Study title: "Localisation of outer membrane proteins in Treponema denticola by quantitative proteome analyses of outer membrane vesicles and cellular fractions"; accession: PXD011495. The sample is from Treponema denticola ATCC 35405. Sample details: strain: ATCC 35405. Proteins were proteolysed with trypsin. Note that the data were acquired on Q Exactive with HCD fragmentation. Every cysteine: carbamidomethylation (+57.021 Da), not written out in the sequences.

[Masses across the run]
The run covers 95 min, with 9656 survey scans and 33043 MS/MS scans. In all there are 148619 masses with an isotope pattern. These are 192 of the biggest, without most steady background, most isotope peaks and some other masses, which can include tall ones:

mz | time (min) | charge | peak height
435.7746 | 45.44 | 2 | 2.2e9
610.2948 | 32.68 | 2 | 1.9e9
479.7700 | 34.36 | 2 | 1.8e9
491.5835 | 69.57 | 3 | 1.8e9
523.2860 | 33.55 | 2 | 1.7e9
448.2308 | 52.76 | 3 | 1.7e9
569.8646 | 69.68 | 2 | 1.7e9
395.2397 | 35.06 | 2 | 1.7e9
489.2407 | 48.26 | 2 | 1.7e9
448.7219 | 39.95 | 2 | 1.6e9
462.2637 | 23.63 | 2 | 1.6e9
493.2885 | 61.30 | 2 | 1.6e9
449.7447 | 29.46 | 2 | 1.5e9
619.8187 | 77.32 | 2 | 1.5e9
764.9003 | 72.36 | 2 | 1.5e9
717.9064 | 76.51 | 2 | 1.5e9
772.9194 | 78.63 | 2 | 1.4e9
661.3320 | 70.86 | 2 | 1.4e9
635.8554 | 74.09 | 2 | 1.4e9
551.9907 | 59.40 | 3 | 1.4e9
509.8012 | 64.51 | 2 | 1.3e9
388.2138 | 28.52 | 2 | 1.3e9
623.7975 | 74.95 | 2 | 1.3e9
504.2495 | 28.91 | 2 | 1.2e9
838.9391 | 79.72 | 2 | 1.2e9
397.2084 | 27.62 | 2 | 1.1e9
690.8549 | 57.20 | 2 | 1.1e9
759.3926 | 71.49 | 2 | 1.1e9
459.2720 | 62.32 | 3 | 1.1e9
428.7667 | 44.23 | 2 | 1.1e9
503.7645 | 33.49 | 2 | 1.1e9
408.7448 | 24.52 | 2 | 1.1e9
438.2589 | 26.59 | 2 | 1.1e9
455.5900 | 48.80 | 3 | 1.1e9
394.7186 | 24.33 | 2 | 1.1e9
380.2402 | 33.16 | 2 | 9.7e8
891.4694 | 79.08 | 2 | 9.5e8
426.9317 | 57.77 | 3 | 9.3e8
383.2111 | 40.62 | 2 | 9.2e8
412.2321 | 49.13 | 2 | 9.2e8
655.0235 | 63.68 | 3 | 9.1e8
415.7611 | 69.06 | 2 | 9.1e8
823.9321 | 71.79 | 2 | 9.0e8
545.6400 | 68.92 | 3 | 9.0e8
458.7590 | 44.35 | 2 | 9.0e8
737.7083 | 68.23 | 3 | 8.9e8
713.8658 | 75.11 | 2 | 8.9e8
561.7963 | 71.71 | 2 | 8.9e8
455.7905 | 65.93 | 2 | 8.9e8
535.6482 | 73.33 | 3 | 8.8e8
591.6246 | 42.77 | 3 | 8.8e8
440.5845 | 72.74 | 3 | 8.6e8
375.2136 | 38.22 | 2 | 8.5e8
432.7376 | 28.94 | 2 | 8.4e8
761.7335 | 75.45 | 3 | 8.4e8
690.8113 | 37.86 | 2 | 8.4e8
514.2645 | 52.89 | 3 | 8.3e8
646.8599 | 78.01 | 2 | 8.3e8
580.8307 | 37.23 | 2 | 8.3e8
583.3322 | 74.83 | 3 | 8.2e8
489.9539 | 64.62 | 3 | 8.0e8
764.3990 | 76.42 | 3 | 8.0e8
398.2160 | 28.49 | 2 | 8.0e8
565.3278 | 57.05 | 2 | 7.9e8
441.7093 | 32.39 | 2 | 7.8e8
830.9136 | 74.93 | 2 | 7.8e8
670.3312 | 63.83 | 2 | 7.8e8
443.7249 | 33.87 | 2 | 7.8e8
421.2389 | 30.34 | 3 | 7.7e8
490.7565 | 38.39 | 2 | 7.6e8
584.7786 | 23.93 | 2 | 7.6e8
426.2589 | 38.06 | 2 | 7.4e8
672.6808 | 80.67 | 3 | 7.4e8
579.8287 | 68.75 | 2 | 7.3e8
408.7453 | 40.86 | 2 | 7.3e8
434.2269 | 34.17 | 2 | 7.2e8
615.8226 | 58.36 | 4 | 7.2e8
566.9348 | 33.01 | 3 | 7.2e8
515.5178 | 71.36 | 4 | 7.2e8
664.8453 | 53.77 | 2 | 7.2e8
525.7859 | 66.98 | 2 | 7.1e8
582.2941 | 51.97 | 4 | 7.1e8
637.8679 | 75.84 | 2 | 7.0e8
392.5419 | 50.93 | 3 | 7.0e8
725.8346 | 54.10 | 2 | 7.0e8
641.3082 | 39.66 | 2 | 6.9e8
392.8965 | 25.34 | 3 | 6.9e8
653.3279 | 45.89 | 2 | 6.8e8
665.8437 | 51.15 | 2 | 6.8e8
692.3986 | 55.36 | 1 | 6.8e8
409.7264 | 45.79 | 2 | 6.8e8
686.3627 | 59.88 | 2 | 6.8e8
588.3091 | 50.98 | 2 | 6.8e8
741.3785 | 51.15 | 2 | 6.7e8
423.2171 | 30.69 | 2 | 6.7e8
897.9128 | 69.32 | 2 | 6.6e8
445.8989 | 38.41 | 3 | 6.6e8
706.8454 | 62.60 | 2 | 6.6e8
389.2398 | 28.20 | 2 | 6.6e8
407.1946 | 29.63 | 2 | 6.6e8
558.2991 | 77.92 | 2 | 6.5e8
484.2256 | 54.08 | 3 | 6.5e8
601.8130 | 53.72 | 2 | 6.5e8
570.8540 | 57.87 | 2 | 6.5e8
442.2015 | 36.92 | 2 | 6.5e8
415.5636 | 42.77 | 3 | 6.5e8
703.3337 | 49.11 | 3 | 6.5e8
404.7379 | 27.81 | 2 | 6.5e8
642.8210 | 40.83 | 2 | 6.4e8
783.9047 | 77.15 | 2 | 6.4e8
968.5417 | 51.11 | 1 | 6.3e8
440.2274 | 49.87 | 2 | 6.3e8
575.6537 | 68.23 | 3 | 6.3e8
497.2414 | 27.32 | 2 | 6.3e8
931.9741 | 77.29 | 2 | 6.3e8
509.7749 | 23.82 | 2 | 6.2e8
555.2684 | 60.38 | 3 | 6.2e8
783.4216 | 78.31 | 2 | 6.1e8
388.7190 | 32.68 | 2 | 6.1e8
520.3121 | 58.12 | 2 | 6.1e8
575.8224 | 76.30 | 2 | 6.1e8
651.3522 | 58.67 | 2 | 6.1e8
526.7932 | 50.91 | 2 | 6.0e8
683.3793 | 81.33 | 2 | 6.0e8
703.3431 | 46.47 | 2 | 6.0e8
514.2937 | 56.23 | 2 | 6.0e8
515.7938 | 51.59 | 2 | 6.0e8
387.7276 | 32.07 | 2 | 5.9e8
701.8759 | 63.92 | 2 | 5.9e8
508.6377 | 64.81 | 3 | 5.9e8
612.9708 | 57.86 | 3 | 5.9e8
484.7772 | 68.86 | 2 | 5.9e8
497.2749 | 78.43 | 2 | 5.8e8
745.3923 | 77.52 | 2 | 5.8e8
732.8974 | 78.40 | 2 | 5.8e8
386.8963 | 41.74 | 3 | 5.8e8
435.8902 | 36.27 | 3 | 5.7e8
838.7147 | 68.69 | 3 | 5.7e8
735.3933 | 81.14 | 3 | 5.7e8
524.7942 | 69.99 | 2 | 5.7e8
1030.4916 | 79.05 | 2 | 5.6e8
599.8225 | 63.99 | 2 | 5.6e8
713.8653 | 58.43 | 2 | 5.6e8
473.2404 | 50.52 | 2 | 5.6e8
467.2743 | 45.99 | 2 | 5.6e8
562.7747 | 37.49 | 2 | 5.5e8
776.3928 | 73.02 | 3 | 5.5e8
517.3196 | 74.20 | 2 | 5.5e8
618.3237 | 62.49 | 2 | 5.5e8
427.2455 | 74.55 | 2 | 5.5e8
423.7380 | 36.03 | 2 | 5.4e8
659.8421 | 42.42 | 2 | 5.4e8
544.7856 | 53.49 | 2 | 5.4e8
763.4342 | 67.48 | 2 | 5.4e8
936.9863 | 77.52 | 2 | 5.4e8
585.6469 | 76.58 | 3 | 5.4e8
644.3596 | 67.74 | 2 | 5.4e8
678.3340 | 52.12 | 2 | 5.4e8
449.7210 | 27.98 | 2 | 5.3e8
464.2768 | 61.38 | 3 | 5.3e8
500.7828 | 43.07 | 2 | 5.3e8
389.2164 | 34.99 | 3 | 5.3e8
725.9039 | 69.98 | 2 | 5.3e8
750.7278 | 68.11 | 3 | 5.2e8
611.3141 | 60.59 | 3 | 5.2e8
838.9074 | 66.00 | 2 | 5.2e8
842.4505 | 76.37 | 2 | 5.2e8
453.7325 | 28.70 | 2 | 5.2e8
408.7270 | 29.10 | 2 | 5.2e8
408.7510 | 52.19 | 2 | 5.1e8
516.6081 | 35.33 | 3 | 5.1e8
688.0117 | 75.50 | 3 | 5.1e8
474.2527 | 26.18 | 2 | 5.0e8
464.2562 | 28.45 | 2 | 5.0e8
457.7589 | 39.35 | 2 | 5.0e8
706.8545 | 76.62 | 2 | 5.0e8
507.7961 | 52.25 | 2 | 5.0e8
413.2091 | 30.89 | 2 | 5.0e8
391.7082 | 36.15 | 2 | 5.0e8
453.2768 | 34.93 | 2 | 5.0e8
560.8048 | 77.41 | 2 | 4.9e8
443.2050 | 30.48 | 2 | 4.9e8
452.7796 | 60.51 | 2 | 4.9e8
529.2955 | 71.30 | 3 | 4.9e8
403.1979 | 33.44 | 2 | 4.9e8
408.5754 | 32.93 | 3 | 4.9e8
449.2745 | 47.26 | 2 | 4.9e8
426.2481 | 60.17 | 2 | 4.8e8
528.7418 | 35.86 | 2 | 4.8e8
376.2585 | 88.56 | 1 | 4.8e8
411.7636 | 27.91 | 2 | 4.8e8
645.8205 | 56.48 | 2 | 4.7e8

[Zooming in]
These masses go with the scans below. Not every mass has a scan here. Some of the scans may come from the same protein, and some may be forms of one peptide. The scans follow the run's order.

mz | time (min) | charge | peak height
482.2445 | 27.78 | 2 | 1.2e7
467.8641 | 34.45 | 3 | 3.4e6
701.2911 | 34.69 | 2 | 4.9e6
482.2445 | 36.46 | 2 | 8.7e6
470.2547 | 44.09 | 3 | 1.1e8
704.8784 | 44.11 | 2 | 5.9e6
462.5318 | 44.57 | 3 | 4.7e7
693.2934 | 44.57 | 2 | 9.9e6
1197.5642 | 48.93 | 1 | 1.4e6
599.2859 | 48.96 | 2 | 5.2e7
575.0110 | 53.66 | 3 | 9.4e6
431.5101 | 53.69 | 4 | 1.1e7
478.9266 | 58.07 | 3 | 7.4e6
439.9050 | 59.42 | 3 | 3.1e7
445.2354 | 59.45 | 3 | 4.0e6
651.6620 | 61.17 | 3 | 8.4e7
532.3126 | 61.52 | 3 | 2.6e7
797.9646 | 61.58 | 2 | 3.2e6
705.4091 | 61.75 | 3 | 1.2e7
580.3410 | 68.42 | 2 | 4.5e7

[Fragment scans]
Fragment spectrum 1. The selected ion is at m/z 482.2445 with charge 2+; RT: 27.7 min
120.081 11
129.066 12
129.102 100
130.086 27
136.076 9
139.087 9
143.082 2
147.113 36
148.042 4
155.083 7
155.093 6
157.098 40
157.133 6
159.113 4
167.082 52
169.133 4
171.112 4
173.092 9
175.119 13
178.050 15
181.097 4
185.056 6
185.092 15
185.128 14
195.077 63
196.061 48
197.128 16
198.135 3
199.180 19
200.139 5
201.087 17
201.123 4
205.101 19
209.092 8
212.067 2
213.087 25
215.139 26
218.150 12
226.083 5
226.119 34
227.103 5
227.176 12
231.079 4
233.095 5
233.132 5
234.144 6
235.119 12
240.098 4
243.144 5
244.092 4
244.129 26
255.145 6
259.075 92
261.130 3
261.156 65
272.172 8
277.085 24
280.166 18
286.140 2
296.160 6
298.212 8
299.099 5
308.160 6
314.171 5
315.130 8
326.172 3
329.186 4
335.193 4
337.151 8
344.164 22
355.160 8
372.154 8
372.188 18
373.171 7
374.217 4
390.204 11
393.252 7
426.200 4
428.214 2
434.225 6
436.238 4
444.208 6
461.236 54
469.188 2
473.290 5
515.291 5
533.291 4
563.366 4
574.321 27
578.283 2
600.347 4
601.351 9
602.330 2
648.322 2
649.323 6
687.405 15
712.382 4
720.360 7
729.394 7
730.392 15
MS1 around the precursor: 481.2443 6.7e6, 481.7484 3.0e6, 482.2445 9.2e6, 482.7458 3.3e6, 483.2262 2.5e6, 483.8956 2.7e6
What it could be:
  EM(+15.99)IIAENK (0.99)
Explained peaks:
147.113,y1
261.156,y2
461.236,y4
574.321,y5
687.405,y6
277.085,b2
129.102,y1-H2O
130.086,y1-NH3
243.144,y2-H2O
244.129,y2-NH3
372.188,y3-H2O
373.171,y3-NH3
444.208,y4-NH3
213.087,b2-CH4SO
259.075,b2-H2O
326.172,b3-CH4SO
296.160,int. IAE-H2O
298.212,int. IIA
314.171,int. IAE
315.130,int. AEN
428.214,int. IAEN

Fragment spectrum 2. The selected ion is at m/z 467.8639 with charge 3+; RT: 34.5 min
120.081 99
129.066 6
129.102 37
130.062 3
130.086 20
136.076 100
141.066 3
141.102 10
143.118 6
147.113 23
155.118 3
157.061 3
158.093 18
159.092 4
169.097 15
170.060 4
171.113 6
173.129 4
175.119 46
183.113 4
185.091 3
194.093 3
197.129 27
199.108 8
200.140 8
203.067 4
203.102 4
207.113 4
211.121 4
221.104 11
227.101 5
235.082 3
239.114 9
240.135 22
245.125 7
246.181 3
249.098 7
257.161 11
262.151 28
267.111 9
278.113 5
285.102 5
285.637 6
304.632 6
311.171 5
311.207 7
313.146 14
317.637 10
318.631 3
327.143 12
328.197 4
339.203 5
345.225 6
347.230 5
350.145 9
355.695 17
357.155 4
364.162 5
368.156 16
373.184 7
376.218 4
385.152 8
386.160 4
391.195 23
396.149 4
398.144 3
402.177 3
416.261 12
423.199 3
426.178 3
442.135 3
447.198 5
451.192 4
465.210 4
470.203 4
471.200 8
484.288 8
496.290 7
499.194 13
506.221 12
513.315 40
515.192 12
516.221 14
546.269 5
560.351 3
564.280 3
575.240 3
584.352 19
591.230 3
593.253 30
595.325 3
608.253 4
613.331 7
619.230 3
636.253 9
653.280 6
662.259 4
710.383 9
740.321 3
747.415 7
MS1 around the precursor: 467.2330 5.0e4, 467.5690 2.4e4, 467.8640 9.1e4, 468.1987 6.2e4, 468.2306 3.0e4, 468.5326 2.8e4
What it could be:
  TEHM(+15.99)FFSDESR (0.99)
Explained peaks:
175.119,y1
262.151,y2
391.195,y3
506.221,y4
593.253,y5
740.321,y6
368.156,b3
515.192,b4
662.259,b5
158.093,y1-NH3
245.125,y2-NH3
373.184,y3-H2O
575.240,y5-H2O
350.145,b3-H2O
451.192,b4-CH4SO
203.102,a2
120.081,immonium F

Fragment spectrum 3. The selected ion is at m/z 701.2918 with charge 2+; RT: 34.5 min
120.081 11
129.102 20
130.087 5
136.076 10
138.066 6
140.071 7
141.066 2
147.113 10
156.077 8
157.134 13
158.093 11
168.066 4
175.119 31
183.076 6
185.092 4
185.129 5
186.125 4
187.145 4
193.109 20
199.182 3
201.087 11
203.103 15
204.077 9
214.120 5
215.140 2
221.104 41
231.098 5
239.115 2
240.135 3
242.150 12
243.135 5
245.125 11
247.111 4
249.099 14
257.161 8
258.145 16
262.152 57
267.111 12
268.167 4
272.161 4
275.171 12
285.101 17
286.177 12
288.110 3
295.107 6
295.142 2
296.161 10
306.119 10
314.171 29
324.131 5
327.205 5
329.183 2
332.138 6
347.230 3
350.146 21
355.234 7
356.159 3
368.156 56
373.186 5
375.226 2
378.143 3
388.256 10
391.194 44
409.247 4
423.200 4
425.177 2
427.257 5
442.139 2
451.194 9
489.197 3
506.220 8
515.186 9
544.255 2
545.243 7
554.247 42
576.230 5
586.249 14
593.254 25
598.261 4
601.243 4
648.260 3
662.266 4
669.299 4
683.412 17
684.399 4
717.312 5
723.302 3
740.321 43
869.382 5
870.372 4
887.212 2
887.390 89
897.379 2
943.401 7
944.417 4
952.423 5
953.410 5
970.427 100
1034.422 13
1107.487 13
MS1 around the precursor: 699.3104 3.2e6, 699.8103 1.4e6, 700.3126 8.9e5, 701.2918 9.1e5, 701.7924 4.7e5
The same neutral mass as scan 2, at another charge and at about the same time. The peaks in common include that scan's b3, b5, y1, y2, y3, y4, y5 and y6.
What it could be:
  TEHM(+15.99)FFSDESR (0.99)
Explained peaks:
175.119,y1
262.152,y2
391.194,y3
506.220,y4
593.254,y5
740.321,y6
887.390,y7
1034.422,y8
586.249,y9++
231.098,b2
368.156,b3
662.266,b5
158.093,y1-NH3
245.125,y2-NH3
373.186,y3-H2O
489.197,y4-NH3
576.230,y5-NH3
869.382,y7-H2O
970.427,y8-CH4SO
1107.487,y9-CH4SO
554.247,y9-CH4SO++
350.146,b3-H2O
451.194,b4-CH4SO
598.261,b5-CH4SO
203.103,a2
239.115,int. EH-CO
249.099,int. EH-H2O
267.111,int. EH
285.101,int. HM(+15.99)
295.142,int. FF
120.081,immonium F

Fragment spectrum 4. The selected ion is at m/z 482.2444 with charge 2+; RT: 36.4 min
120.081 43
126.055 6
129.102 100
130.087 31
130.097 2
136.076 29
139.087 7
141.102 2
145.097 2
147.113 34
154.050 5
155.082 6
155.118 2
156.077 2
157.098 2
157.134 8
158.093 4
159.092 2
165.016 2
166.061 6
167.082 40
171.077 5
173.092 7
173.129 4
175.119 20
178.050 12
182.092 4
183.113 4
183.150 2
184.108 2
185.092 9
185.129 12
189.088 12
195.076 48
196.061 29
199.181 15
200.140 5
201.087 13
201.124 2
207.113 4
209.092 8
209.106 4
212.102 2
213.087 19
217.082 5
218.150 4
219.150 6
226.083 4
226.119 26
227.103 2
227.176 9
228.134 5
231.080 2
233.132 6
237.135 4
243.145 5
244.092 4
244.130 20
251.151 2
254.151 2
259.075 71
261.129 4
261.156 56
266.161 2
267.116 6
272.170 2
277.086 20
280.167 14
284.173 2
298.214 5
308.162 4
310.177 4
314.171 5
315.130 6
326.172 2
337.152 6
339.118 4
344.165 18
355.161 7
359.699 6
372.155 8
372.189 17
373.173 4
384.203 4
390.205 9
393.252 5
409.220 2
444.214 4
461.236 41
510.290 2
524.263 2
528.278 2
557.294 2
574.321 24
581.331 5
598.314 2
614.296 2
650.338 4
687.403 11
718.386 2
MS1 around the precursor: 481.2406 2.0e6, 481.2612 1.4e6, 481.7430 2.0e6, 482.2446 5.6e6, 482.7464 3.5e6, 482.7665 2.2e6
Same precursor as scan 1, but 9 min later. The peaks in common include that scan's b2, y1, y2, y4, y5 and y6.
What it could be:
  EM(+15.99)IIAENK (0.99)
Explained peaks:
147.113,y1
261.156,y2
461.236,y4
574.321,y5
687.403,y6
277.086,b2
129.102,y1-H2O
130.087,y1-NH3
243.145,y2-H2O
244.130,y2-NH3
372.189,y3-H2O
373.173,y3-NH3
444.214,y4-NH3
557.294,y5-NH3
213.087,b2-CH4SO
259.075,b2-H2O
326.172,b3-CH4SO
372.155,b3-H2O
510.290,b5-CH4SO
298.214,int. IIA
314.171,int. IAE
315.130,int. AEN

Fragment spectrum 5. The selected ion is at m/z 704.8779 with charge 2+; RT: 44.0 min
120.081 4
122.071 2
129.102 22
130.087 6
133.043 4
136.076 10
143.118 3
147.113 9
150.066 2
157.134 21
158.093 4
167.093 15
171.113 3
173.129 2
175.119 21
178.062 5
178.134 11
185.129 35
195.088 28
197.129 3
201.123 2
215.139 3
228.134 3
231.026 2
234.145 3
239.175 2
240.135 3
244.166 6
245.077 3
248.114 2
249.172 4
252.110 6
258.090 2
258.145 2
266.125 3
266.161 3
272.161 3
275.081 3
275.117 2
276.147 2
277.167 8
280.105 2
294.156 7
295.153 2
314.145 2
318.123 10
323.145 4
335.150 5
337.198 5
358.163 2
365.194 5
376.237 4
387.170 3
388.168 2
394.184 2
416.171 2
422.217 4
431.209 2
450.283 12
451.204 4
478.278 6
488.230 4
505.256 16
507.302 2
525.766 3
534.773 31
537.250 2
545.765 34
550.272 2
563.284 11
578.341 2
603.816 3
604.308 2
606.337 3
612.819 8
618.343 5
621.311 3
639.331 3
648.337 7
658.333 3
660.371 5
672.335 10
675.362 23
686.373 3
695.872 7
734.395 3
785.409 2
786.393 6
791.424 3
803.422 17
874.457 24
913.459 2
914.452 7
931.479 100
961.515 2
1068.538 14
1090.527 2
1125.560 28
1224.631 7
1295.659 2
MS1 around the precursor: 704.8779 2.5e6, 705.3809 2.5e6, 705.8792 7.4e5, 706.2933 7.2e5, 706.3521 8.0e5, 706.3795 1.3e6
What it could be:
  IAVGHGAQGIGLCR (0.99)
Explained peaks:
175.119,y1
335.150,y2
505.256,y4
618.343,y5
675.362,y6
803.422,y7
874.457,y8
931.479,y9
1068.538,y10
534.773,y10++
1125.560,y11
563.284,y11++
1224.631,y12
612.819,y12++
1295.659,y13
648.337,y13++
185.129,b2
478.278,b5
606.337,b7
734.395,b8
791.424,b9
961.515,b11
158.093,y1-NH3
318.123,y2-NH3
431.209,y3-NH3
488.230,y4-NH3
658.333,y6-NH3
786.393,y7-NH3
914.452,y9-NH3
604.308,y12-NH3++
157.134,a2
450.283,a5
578.341,a7
695.872,precursor-H2O++
143.118,int. AV-CO
167.093,int. GH-CO
171.113,int. AV
195.088,int. GH
228.134,int. AVG
252.110,int. GHG
266.125,int. HGA
294.156,int. VGH
314.145,int. GAQG
323.145,int. GHGA
365.194,int. AVGH
394.184,int. HGAQ
133.043,immonium C(cam)

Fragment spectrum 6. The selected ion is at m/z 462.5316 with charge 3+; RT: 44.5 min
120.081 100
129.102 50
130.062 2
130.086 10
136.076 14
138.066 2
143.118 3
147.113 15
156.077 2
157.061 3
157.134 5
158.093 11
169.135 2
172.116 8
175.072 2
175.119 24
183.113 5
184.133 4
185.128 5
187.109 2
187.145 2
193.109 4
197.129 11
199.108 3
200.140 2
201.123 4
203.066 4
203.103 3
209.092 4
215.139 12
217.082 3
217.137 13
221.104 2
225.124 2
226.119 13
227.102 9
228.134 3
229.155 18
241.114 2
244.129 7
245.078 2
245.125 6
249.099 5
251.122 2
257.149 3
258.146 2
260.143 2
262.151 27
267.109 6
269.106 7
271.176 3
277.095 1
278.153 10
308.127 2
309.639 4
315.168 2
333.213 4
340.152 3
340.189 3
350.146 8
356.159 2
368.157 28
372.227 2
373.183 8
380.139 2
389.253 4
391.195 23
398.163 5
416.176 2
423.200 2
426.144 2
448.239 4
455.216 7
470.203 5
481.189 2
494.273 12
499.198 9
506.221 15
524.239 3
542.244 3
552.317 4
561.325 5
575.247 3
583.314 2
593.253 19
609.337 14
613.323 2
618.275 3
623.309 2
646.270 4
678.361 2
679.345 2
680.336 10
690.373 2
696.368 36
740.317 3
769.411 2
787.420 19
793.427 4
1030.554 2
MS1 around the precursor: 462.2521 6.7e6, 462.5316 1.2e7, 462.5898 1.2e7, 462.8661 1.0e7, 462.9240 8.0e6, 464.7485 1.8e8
Compared with scan 3, this peptide measures about 16.00 Da lighter. The peaks in common include scan 3's b3, y1, y2, y3, y4, y5 and y6. Moved by the same mass: that scan's b5 to 646.270.
What it could be:
  TEHMFFSDESR (0.99)
Explained peaks:
175.119,y1
262.151,y2
391.195,y3
506.221,y4
593.253,y5
740.317,y6
368.157,b3
499.198,b4
646.270,b5
158.093,y1-NH3
245.125,y2-NH3
373.183,y3-H2O
575.247,y5-H2O
350.146,b3-H2O
481.189,b4-H2O
203.103,a2
618.275,a5
416.176,int. HMF
120.081,immonium F

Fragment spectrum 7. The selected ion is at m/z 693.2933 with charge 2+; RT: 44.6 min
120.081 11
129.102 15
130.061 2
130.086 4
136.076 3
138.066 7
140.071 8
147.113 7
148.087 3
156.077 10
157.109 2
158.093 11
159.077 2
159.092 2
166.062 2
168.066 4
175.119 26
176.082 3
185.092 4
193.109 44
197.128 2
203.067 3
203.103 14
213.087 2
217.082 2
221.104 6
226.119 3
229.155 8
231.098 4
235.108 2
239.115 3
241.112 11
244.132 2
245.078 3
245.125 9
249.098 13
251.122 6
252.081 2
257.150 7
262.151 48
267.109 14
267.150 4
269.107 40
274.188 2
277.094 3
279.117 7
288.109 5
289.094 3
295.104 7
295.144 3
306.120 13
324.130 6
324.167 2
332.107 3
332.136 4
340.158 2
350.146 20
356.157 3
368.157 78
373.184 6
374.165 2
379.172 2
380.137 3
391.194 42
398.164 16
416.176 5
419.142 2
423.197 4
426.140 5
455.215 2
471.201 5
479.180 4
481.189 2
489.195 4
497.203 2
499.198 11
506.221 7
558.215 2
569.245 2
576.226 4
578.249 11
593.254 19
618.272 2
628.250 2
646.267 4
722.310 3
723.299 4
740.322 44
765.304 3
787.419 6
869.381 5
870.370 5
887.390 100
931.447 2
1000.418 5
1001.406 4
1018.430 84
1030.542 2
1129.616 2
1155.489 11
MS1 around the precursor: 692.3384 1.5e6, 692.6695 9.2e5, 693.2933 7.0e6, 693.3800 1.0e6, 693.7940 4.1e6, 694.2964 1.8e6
The same neutral mass as scan 6, at another charge and at about the same time. The peaks in common include that scan's b4, b5, y1, y2, y3, y4, y5 and y6.
What it could be:
  TEHMFFSDESR (0.99)
Explained peaks:
175.119,y1
262.151,y2
391.194,y3
506.221,y4
593.254,y5
740.322,y6
887.390,y7
1018.430,y8
1155.489,y9
578.249,y9++
231.098,b2
368.157,b3
499.198,b4
646.267,b5
157.109,y1-H2O
158.093,y1-NH3
245.125,y2-NH3
373.184,y3-H2O
374.165,y3-NH3
489.195,y4-NH3
576.226,y5-NH3
722.310,y6-H2O
723.299,y6-NH3
869.381,y7-H2O
870.370,y7-NH3
1000.418,y8-H2O
1001.406,y8-NH3
569.245,y9-H2O++
213.087,b2-H2O
350.146,b3-H2O
481.189,b4-H2O
628.250,b5-H2O
203.103,a2
340.158,a3
471.201,a4
618.272,a5
203.067,int. SD
217.082,int. ES
235.108,int. FS
239.115,int. EH-CO
241.112,int. HM-CO
245.078,int. DE
249.098,int. EH-H2O
251.122,int. MF-CO
267.109,int. EH
267.150,int. FF-CO
269.107,int. HM
279.117,int. MF
295.144,int. FF
332.107,int. SDE
416.176,int. HMF
419.142,int. SDES
479.180,int. FSDE
497.203,int. FFSD
120.081,immonium F

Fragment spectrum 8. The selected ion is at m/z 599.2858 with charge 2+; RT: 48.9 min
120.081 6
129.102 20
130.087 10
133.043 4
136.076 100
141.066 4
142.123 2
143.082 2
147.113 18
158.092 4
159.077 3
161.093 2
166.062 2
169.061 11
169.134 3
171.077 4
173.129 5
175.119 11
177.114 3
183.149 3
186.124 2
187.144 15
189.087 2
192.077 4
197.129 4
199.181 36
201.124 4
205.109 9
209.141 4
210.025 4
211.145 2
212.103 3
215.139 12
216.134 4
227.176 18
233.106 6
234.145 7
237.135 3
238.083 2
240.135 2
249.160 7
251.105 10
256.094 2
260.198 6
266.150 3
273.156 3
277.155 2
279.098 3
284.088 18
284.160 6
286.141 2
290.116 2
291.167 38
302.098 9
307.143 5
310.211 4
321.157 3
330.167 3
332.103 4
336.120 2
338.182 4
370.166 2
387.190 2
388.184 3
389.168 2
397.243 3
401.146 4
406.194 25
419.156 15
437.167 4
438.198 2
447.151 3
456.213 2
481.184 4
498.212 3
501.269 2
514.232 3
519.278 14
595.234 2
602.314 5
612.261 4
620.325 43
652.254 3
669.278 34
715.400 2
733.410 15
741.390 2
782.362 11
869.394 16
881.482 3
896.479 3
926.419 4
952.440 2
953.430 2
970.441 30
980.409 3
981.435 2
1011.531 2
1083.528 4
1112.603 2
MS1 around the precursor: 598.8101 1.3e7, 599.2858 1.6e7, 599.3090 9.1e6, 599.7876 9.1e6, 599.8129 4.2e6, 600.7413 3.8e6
What it could be:
  EGDYITLDGSK (0.99)
Explained peaks:
147.113,y1
234.145,y2
291.167,y3
406.194,y4
519.278,y5
620.325,y6
733.410,y7
896.479,y8
302.098,b3
129.102,y1-H2O
130.087,y1-NH3
216.134,y2-H2O
273.156,y3-H2O
388.184,y4-H2O
389.168,y4-NH3
501.269,y5-H2O
602.314,y6-H2O
715.400,y7-H2O
169.061,b2-H2O
284.088,b3-H2O
447.151,b4-H2O
159.077,a2
187.144,int. IT-CO
197.129,int. IT-H2O
215.139,int. IT
249.160,int. YI-CO
251.105,int. DY-CO
277.155,int. YI
279.098,int. DY
286.141,int. LDG
330.167,int. TLD
336.120,int. GDY
387.190,int. TLDG
136.076,immonium Y
Likely co-fragmented peptide: ILTSIGNCYR/2 at m/z 598.81, with y1 175.119, b2 227.176, y2 338.182, y3 498.212, y5 669.278, y6 782.362, y7 869.394, y8 970.441, y9 1083.528

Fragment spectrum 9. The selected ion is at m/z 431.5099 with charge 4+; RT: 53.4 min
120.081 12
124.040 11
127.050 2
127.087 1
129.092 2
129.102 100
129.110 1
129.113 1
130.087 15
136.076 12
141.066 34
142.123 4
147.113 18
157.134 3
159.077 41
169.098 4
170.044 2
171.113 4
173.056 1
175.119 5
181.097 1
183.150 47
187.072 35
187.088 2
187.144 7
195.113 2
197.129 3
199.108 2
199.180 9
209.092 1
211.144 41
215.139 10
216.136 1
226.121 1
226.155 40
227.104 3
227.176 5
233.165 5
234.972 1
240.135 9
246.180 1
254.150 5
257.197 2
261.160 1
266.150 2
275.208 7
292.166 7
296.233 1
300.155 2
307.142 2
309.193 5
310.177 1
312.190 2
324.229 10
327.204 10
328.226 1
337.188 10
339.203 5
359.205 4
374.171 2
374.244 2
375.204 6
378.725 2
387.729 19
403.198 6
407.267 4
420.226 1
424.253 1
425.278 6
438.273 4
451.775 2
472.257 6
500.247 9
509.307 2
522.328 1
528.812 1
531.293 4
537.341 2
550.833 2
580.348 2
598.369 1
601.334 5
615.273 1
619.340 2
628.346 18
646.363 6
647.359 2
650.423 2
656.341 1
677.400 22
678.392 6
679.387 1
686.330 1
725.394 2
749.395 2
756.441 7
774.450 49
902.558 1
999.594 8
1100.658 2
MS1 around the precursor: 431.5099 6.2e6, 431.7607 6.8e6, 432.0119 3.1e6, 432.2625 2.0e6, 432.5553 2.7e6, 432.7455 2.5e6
What it could be:
  GELPLITPKPPAAYKK (0.99)
Explained peaks:
147.113,y1
275.208,y2
438.273,y3
509.307,y4
580.348,y5
677.400,y6
339.203,y6++
774.450,y7
387.729,y7++
902.558,y8
451.775,y8++
999.594,y9
1100.658,y10
550.833,y10++
187.072,b2
300.155,b3
129.102,y1-H2O
130.087,y1-NH3
257.197,y2-H2O
598.369,y11-H2O++
159.077,a2
240.135,int. PAA
266.150,int. PPA
309.193,int. TPK-H2O
312.190,int. ITP
324.229,int. LPL
327.204,int. TPK
328.226,int. LIT
337.188,int. PPAA
403.198,int. PAAY
424.253,int. TPKP
425.278,int. PLIT
500.247,int. PPAAY
522.328,int. PLITP
531.293,int. PAAYK
628.346,int. PPAAYK
650.423,int. PLITPK
136.076,immonium Y

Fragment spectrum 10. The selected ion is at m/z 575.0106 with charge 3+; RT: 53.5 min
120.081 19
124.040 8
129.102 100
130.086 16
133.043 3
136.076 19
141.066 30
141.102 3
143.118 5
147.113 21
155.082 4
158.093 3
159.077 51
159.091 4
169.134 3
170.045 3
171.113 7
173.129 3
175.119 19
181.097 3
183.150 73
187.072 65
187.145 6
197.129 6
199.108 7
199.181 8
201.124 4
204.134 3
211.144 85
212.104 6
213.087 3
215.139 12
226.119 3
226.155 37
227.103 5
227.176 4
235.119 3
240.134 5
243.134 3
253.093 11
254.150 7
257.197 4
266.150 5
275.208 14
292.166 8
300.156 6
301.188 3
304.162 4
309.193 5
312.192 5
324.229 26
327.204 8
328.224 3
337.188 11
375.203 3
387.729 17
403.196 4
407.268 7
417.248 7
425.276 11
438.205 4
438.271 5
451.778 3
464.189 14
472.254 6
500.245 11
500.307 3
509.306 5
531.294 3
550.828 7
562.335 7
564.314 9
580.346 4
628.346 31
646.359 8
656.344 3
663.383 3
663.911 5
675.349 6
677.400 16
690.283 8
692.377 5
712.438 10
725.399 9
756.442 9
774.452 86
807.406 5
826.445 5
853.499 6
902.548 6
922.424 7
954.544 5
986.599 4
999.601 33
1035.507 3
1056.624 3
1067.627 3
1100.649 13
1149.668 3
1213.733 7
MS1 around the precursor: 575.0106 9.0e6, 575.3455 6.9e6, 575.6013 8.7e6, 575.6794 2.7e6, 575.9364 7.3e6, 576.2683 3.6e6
The same neutral mass as scan 9, at another charge and at about the same time. Shared peaks include scan 9's y6, y7, y7++, y8, y8++, y9, y10 and y10++.
What it could be:
  GELPLITPKPPAAYKK (0.99)
Explained peaks:
147.113,y1
275.208,y2
438.271,y3
509.306,y4
580.346,y5
677.400,y6
774.452,y7
387.729,y7++
902.548,y8
451.778,y8++
999.601,y9
500.307,y9++
1100.649,y10
550.828,y10++
1213.733,y11
663.911,y12++
712.438,y13++
187.072,b2
300.156,b3
129.102,y1-H2O
130.086,y1-NH3
257.197,y2-H2O
159.077,a2
240.134,int. PAA
266.150,int. PPA
309.193,int. TPK-H2O
312.192,int. ITP
324.229,int. LPL
327.204,int. TPK
328.224,int. LIT
337.188,int. PPAA
403.196,int. PAAY
425.276,int. PLIT
531.294,int. PAAYK
562.335,int. PKPPAA
628.346,int. PPAAYK
136.076,immonium Y
Likely co-fragmented peptide: DHPNPEIDDQFIER/3 at m/z 575.60, with y1 175.119, b2 253.093, y2 304.162, y3 417.248, b4 464.189, y4 564.314, b6 690.283, y5 692.377, y6 807.406, y7 922.424, y8 1035.507

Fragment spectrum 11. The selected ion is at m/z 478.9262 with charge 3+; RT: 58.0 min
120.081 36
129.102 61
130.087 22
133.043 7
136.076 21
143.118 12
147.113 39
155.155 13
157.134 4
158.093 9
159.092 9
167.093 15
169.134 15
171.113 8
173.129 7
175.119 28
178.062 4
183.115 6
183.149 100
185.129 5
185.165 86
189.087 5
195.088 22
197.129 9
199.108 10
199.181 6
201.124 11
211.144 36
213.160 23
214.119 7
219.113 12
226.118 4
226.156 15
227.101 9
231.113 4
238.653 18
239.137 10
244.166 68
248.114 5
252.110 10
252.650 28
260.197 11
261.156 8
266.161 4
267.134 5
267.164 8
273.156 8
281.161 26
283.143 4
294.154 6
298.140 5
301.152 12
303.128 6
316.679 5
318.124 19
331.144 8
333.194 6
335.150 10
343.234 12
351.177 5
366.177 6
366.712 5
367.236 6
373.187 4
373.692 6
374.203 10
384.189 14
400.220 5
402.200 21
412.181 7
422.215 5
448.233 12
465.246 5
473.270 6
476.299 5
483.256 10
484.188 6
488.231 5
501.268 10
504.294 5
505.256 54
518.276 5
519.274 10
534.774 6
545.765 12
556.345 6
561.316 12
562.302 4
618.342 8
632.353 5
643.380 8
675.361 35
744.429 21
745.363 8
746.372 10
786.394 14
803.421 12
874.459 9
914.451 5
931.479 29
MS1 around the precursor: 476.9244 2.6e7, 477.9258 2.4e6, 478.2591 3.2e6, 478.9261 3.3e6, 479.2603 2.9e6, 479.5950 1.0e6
Against scan 5, this peptide measures about 26.02 Da heavier. Shared peaks include scan 5's y2, y4, y5, y6, y7, y8, y9 and y10++. Moved by the same mass: that scan's b2 to 211.144, b5 to 504.294, b7 to 632.353.
What it could be:
  (+26.02)-IAVGHGAQGIGLCR (0.85)
Explained peaks:
175.119,y1
335.150,y2
448.233,y3
505.256,y4
618.342,y5
675.361,y6
803.421,y7
874.459,y8
931.479,y9
534.774,y10++
211.144,b2
367.236,b4
504.294,b5
252.650,b5++
561.316,b6
281.161,b6++
632.353,b7
316.679,b7++
158.093,y1-NH3
318.124,y2-NH3
488.231,y4-NH3
786.394,y7-NH3
914.451,y9-NH3
183.149,a2
476.299,a5
252.110,int. GHG
294.154,int. VGH
331.144,int. GLC
351.177,int. VGHG
133.043,immonium C(cam)

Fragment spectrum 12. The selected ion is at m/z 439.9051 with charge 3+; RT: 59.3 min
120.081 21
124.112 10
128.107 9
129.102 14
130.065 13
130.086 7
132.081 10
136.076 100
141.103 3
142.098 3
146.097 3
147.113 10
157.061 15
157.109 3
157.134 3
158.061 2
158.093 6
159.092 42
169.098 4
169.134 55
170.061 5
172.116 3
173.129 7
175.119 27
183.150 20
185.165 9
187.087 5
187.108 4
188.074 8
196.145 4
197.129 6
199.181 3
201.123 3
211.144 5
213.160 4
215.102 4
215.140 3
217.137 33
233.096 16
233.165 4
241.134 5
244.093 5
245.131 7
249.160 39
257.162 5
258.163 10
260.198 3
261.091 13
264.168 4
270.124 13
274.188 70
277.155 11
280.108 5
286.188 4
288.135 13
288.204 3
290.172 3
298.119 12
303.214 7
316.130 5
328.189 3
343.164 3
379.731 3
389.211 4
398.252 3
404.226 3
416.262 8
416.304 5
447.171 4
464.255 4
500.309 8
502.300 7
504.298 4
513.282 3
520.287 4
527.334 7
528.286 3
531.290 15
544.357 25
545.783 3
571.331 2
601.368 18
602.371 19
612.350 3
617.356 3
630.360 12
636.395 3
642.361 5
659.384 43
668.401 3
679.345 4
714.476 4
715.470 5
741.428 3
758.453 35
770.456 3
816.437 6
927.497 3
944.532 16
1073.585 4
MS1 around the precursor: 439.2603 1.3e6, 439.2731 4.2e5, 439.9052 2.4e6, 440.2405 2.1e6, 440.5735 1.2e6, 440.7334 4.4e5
What it could be:
  IMEWVDQIRK (0.99)
Explained peaks:
147.113,y1
303.214,y2
544.357,y4
659.384,y5
758.453,y6
379.731,y6++
944.532,y7
245.131,b2
129.102,y1-H2O
130.086,y1-NH3
286.188,y2-NH3
527.334,y4-NH3
264.168,y4-NH3++
642.361,y5-NH3
741.428,y6-NH3
927.497,y7-NH3
464.255,y7-NH3++
528.286,y8-H2O++
217.137,a2
343.164,int. VDQ
398.252,int. QIR
447.171,int. MEW
513.282,int. DQIR
159.092,immonium W

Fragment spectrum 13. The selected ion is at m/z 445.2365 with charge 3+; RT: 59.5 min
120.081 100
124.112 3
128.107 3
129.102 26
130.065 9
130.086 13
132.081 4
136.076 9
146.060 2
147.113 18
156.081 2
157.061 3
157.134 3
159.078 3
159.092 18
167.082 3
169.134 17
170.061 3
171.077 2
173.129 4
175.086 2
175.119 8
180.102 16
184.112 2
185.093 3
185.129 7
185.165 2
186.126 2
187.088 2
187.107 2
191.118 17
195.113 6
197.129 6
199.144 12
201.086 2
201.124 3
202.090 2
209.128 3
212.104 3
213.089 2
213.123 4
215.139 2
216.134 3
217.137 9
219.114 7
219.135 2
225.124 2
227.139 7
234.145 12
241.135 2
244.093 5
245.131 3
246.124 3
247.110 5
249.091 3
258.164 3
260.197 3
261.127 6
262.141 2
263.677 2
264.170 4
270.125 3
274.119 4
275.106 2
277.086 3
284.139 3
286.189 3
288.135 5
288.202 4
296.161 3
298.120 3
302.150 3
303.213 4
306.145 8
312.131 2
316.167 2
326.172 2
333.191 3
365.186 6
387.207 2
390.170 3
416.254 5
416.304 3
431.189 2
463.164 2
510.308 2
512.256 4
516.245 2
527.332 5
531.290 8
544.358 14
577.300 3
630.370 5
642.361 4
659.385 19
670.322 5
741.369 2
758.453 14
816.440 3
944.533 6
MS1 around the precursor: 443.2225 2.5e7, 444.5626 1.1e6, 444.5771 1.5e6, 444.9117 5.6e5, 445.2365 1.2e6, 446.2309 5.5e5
Compared with scan 12, the neutral mass is about 15.99 Da heavier. The peaks in common include scan 12's y1, y2, y4, y5, y6 and y7. Shifted by that mass: scan 12's b2 to 261.127.
What it could be:
  IM(+15.99)EWVDQIRK (0.99)
Explained peaks:
147.113,y1
303.213,y2
544.358,y4
659.385,y5
758.453,y6
944.533,y7
261.127,b2
390.170,b3
129.102,y1-H2O
130.086,y1-NH3
286.189,y2-NH3
527.332,y4-NH3
264.170,y4-NH3++
642.361,y5-NH3
197.129,b2-CH4SO
326.172,b3-CH4SO
463.164,int. M(+15.99)EW
159.092,immonium W

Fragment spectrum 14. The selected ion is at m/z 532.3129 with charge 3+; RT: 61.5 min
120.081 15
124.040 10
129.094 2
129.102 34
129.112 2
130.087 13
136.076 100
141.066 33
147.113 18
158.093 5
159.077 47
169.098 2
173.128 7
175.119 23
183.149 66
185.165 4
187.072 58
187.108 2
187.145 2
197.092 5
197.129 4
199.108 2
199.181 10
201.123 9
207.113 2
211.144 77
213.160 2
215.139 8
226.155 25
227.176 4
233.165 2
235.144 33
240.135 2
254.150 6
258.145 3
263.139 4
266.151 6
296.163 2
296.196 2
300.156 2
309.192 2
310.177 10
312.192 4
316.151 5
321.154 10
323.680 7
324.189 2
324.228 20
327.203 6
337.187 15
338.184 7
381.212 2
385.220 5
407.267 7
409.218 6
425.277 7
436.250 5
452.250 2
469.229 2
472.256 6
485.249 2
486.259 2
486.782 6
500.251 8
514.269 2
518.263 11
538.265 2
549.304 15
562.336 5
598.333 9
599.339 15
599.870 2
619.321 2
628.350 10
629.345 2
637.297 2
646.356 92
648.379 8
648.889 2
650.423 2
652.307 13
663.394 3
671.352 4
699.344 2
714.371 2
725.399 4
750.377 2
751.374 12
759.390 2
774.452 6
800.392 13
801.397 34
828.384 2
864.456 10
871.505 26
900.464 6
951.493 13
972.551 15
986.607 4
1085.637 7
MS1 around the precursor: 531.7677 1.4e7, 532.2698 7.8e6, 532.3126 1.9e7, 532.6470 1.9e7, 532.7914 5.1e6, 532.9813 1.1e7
Relative to scan 10, the neutral mass is about 128.09 Da lighter. The peaks in common include that scan's b2, b3 and y1. Shifted by that mass: that scan's y3 to 310.177 (y2 here), y4 to 381.212 (y3 here), y5 to 452.250 (y4 here), y6 to 549.304 (y5 here), y7 to 646.356 (y6 here).
What it could be:
  GELPLITPKPPAAYK (0.99)
Explained peaks:
147.113,y1
310.177,y2
381.212,y3
452.250,y4
549.304,y5
646.356,y6
323.680,y6++
774.452,y7
871.505,y8
972.551,y9
486.782,y9++
1085.637,y10
187.072,b2
300.156,b3
129.102,y1-H2O
130.087,y1-NH3
159.077,a2
240.135,int. PAA
266.151,int. PPA
309.192,int. TPK-H2O
312.192,int. ITP
324.228,int. LPL
327.203,int. TPK
337.187,int. PPAA
425.277,int. PLIT
500.251,int. PPAAY
562.336,int. PKPPAA
650.423,int. PLITPK
136.076,immonium Y

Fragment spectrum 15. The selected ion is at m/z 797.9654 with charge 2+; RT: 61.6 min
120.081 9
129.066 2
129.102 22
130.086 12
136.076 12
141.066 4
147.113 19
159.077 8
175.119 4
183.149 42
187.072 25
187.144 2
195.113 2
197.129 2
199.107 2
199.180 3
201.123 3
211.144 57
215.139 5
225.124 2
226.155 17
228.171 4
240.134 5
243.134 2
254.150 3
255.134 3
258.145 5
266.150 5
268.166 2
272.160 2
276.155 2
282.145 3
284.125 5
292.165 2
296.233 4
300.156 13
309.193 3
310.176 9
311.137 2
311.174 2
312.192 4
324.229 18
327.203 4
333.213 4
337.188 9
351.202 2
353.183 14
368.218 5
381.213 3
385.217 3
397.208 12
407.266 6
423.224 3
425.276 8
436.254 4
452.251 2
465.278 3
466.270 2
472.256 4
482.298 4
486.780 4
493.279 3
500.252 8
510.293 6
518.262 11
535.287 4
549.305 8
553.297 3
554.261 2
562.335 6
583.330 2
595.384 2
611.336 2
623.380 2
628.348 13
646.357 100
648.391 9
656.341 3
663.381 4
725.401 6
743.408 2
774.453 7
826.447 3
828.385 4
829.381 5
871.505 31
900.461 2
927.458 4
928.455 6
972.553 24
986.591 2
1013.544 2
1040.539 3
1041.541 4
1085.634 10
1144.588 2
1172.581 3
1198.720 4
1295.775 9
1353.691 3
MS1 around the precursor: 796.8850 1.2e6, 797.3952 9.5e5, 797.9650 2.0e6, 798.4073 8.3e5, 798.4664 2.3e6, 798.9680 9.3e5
Same neutral mass as scan 14, in a different charge state and at about the same time. Shared peaks include that scan's y4, y5, y6, y7, y8, y9, y9++ and y10.
What it could be:
  GELPLITPKPPAAYK (0.99)
Explained peaks:
147.113,y1
310.176,y2
381.213,y3
452.251,y4
549.305,y5
646.357,y6
774.453,y7
871.505,y8
436.254,y8++
972.553,y9
486.780,y9++
1085.634,y10
1198.720,y11
1295.775,y12
648.391,y12++
187.072,b2
300.156,b3
397.208,b4
510.293,b5
623.380,b6
129.102,y1-H2O
130.086,y1-NH3
292.165,y2-H2O
282.145,b3-H2O
159.077,a2
272.160,a3
482.298,a5
595.384,a6
183.149,int. LP-CO
187.144,int. IT-CO
195.113,int. PP
197.129,int. IT-H2O
199.107,int. TP
211.144,int. LP
215.139,int. IT
225.124,int. EL-H2O
226.155,int. PK
240.134,int. PAA
243.134,int. EL
266.150,int. PPA
309.193,int. TPK-H2O
312.192,int. ITP
324.229,int. LPL
327.203,int. TPK
337.188,int. PPAA
425.276,int. PLIT
500.252,int. PPAAY
562.335,int. PKPPAA
136.076,immonium Y
Likely co-fragmented peptide: RLDENAEVIMFEK/2 at m/z 797.40, with y2 276.155, b3 385.217, y3 423.224, y4 554.261, b7 828.385, b8 927.458, b9 1040.539

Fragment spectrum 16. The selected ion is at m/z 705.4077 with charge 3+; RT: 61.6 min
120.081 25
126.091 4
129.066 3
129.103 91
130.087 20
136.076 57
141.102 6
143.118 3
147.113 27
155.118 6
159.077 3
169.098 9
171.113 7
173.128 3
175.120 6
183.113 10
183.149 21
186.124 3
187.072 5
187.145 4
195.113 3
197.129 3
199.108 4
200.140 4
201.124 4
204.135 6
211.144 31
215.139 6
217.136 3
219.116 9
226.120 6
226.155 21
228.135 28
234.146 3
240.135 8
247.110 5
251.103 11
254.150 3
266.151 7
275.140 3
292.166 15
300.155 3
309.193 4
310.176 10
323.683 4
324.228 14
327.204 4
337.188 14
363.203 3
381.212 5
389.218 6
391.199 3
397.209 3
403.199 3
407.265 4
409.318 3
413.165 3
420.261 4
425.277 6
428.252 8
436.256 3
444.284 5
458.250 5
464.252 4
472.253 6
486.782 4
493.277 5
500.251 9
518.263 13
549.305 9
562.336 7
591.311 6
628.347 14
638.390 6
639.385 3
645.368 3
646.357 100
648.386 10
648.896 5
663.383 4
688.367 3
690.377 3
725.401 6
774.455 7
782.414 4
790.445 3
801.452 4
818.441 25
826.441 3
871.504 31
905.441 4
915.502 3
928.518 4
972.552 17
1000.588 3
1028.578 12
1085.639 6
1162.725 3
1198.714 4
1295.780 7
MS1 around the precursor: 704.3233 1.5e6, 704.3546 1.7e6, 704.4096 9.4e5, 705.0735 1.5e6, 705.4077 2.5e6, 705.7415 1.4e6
What it could be:
  GAVYKGELPLITPKPPAAYK picked at isotope +1 (0.99)
Explained peaks:
147.113,y1
310.176,y2
381.212,y3
549.305,y5
646.357,y6
323.683,y6++
774.455,y7
871.504,y8
436.256,y8++
972.552,y9
486.782,y9++
1085.639,y10
1198.714,y11
1295.780,y12
648.386,y12++
129.066,b2
228.135,b3
391.199,b4
818.441,b8
915.502,b9
458.250,b9++
1028.578,b10
129.103,y1-H2O
130.087,y1-NH3
292.166,y2-H2O
363.203,y3-H2O
639.385,y12-H2O++
562.336,b11-H2O++
200.140,a3
790.445,a8
1000.588,a10
141.102,int. PA-CO
143.118,int. AV-CO
159.077,int. GE-CO
169.098,int. PA
171.113,int. AV
183.149,int. LP-CO
186.124,int. KG
187.072,int. GE
187.145,int. IT-CO
195.113,int. PP
197.129,int. IT-H2O
199.108,int. TP
211.144,int. LP
215.139,int. IT
226.155,int. PK
240.135,int. PAA
266.151,int. PPA
300.155,int. GEL
309.193,int. TPK-H2O
324.228,int. LPL
327.204,int. TPK
337.188,int. PPAA
397.209,int. GELP
403.199,int. PAAY
420.261,int. PKPP
425.277,int. PLIT
428.252,int. KGEL
500.251,int. PPAAY
136.076,immonium Y

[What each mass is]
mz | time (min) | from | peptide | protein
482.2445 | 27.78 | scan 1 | EM(+15.99)IIAENK | ppdK
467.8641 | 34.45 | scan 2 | TEHM(+15.99)FFSDESR | ppdK
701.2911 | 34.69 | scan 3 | TEHM(+15.99)FFSDESR | ppdK
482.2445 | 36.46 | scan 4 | EM(+15.99)IIAENK | ppdK
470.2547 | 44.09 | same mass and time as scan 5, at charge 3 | IAVGHGAQGIGLCR | ppdK
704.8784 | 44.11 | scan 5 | IAVGHGAQGIGLCR | ppdK
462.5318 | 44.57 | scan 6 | TEHMFFSDESR | ppdK
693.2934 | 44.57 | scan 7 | TEHMFFSDESR | ppdK
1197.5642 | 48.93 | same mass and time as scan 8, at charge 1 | EGDYITLDGSK | ppdK
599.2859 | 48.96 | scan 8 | EGDYITLDGSK | ppdK
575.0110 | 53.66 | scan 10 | GELPLITPKPPAAYKK | ppdK
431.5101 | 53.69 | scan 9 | GELPLITPKPPAAYKK | ppdK
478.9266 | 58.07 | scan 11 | (+26.02)-IAVGHGAQGIGLCR | ppdK
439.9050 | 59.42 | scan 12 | IMEWVDQIRK | ppdK
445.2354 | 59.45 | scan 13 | IM(+15.99)EWVDQIRK | ppdK
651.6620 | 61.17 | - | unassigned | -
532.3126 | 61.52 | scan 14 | GELPLITPKPPAAYK | ppdK
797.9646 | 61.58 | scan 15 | GELPLITPKPPAAYK | ppdK
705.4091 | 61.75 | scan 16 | GAVYKGELPLITPKPPAAYK picked at isotope +1 | ppdK
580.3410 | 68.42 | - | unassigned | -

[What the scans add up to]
- Scans 1, 2, 3, 4, 5, 6, 7, 8, 9, 10, 11, 12, 13, 14, 15 and 16: 8 peptides of Pyruvate, phosphate dikinase (ppdK, Q73MK7). These scans cover residues 509-550, 565-589 and 595-602 of its 933 residues.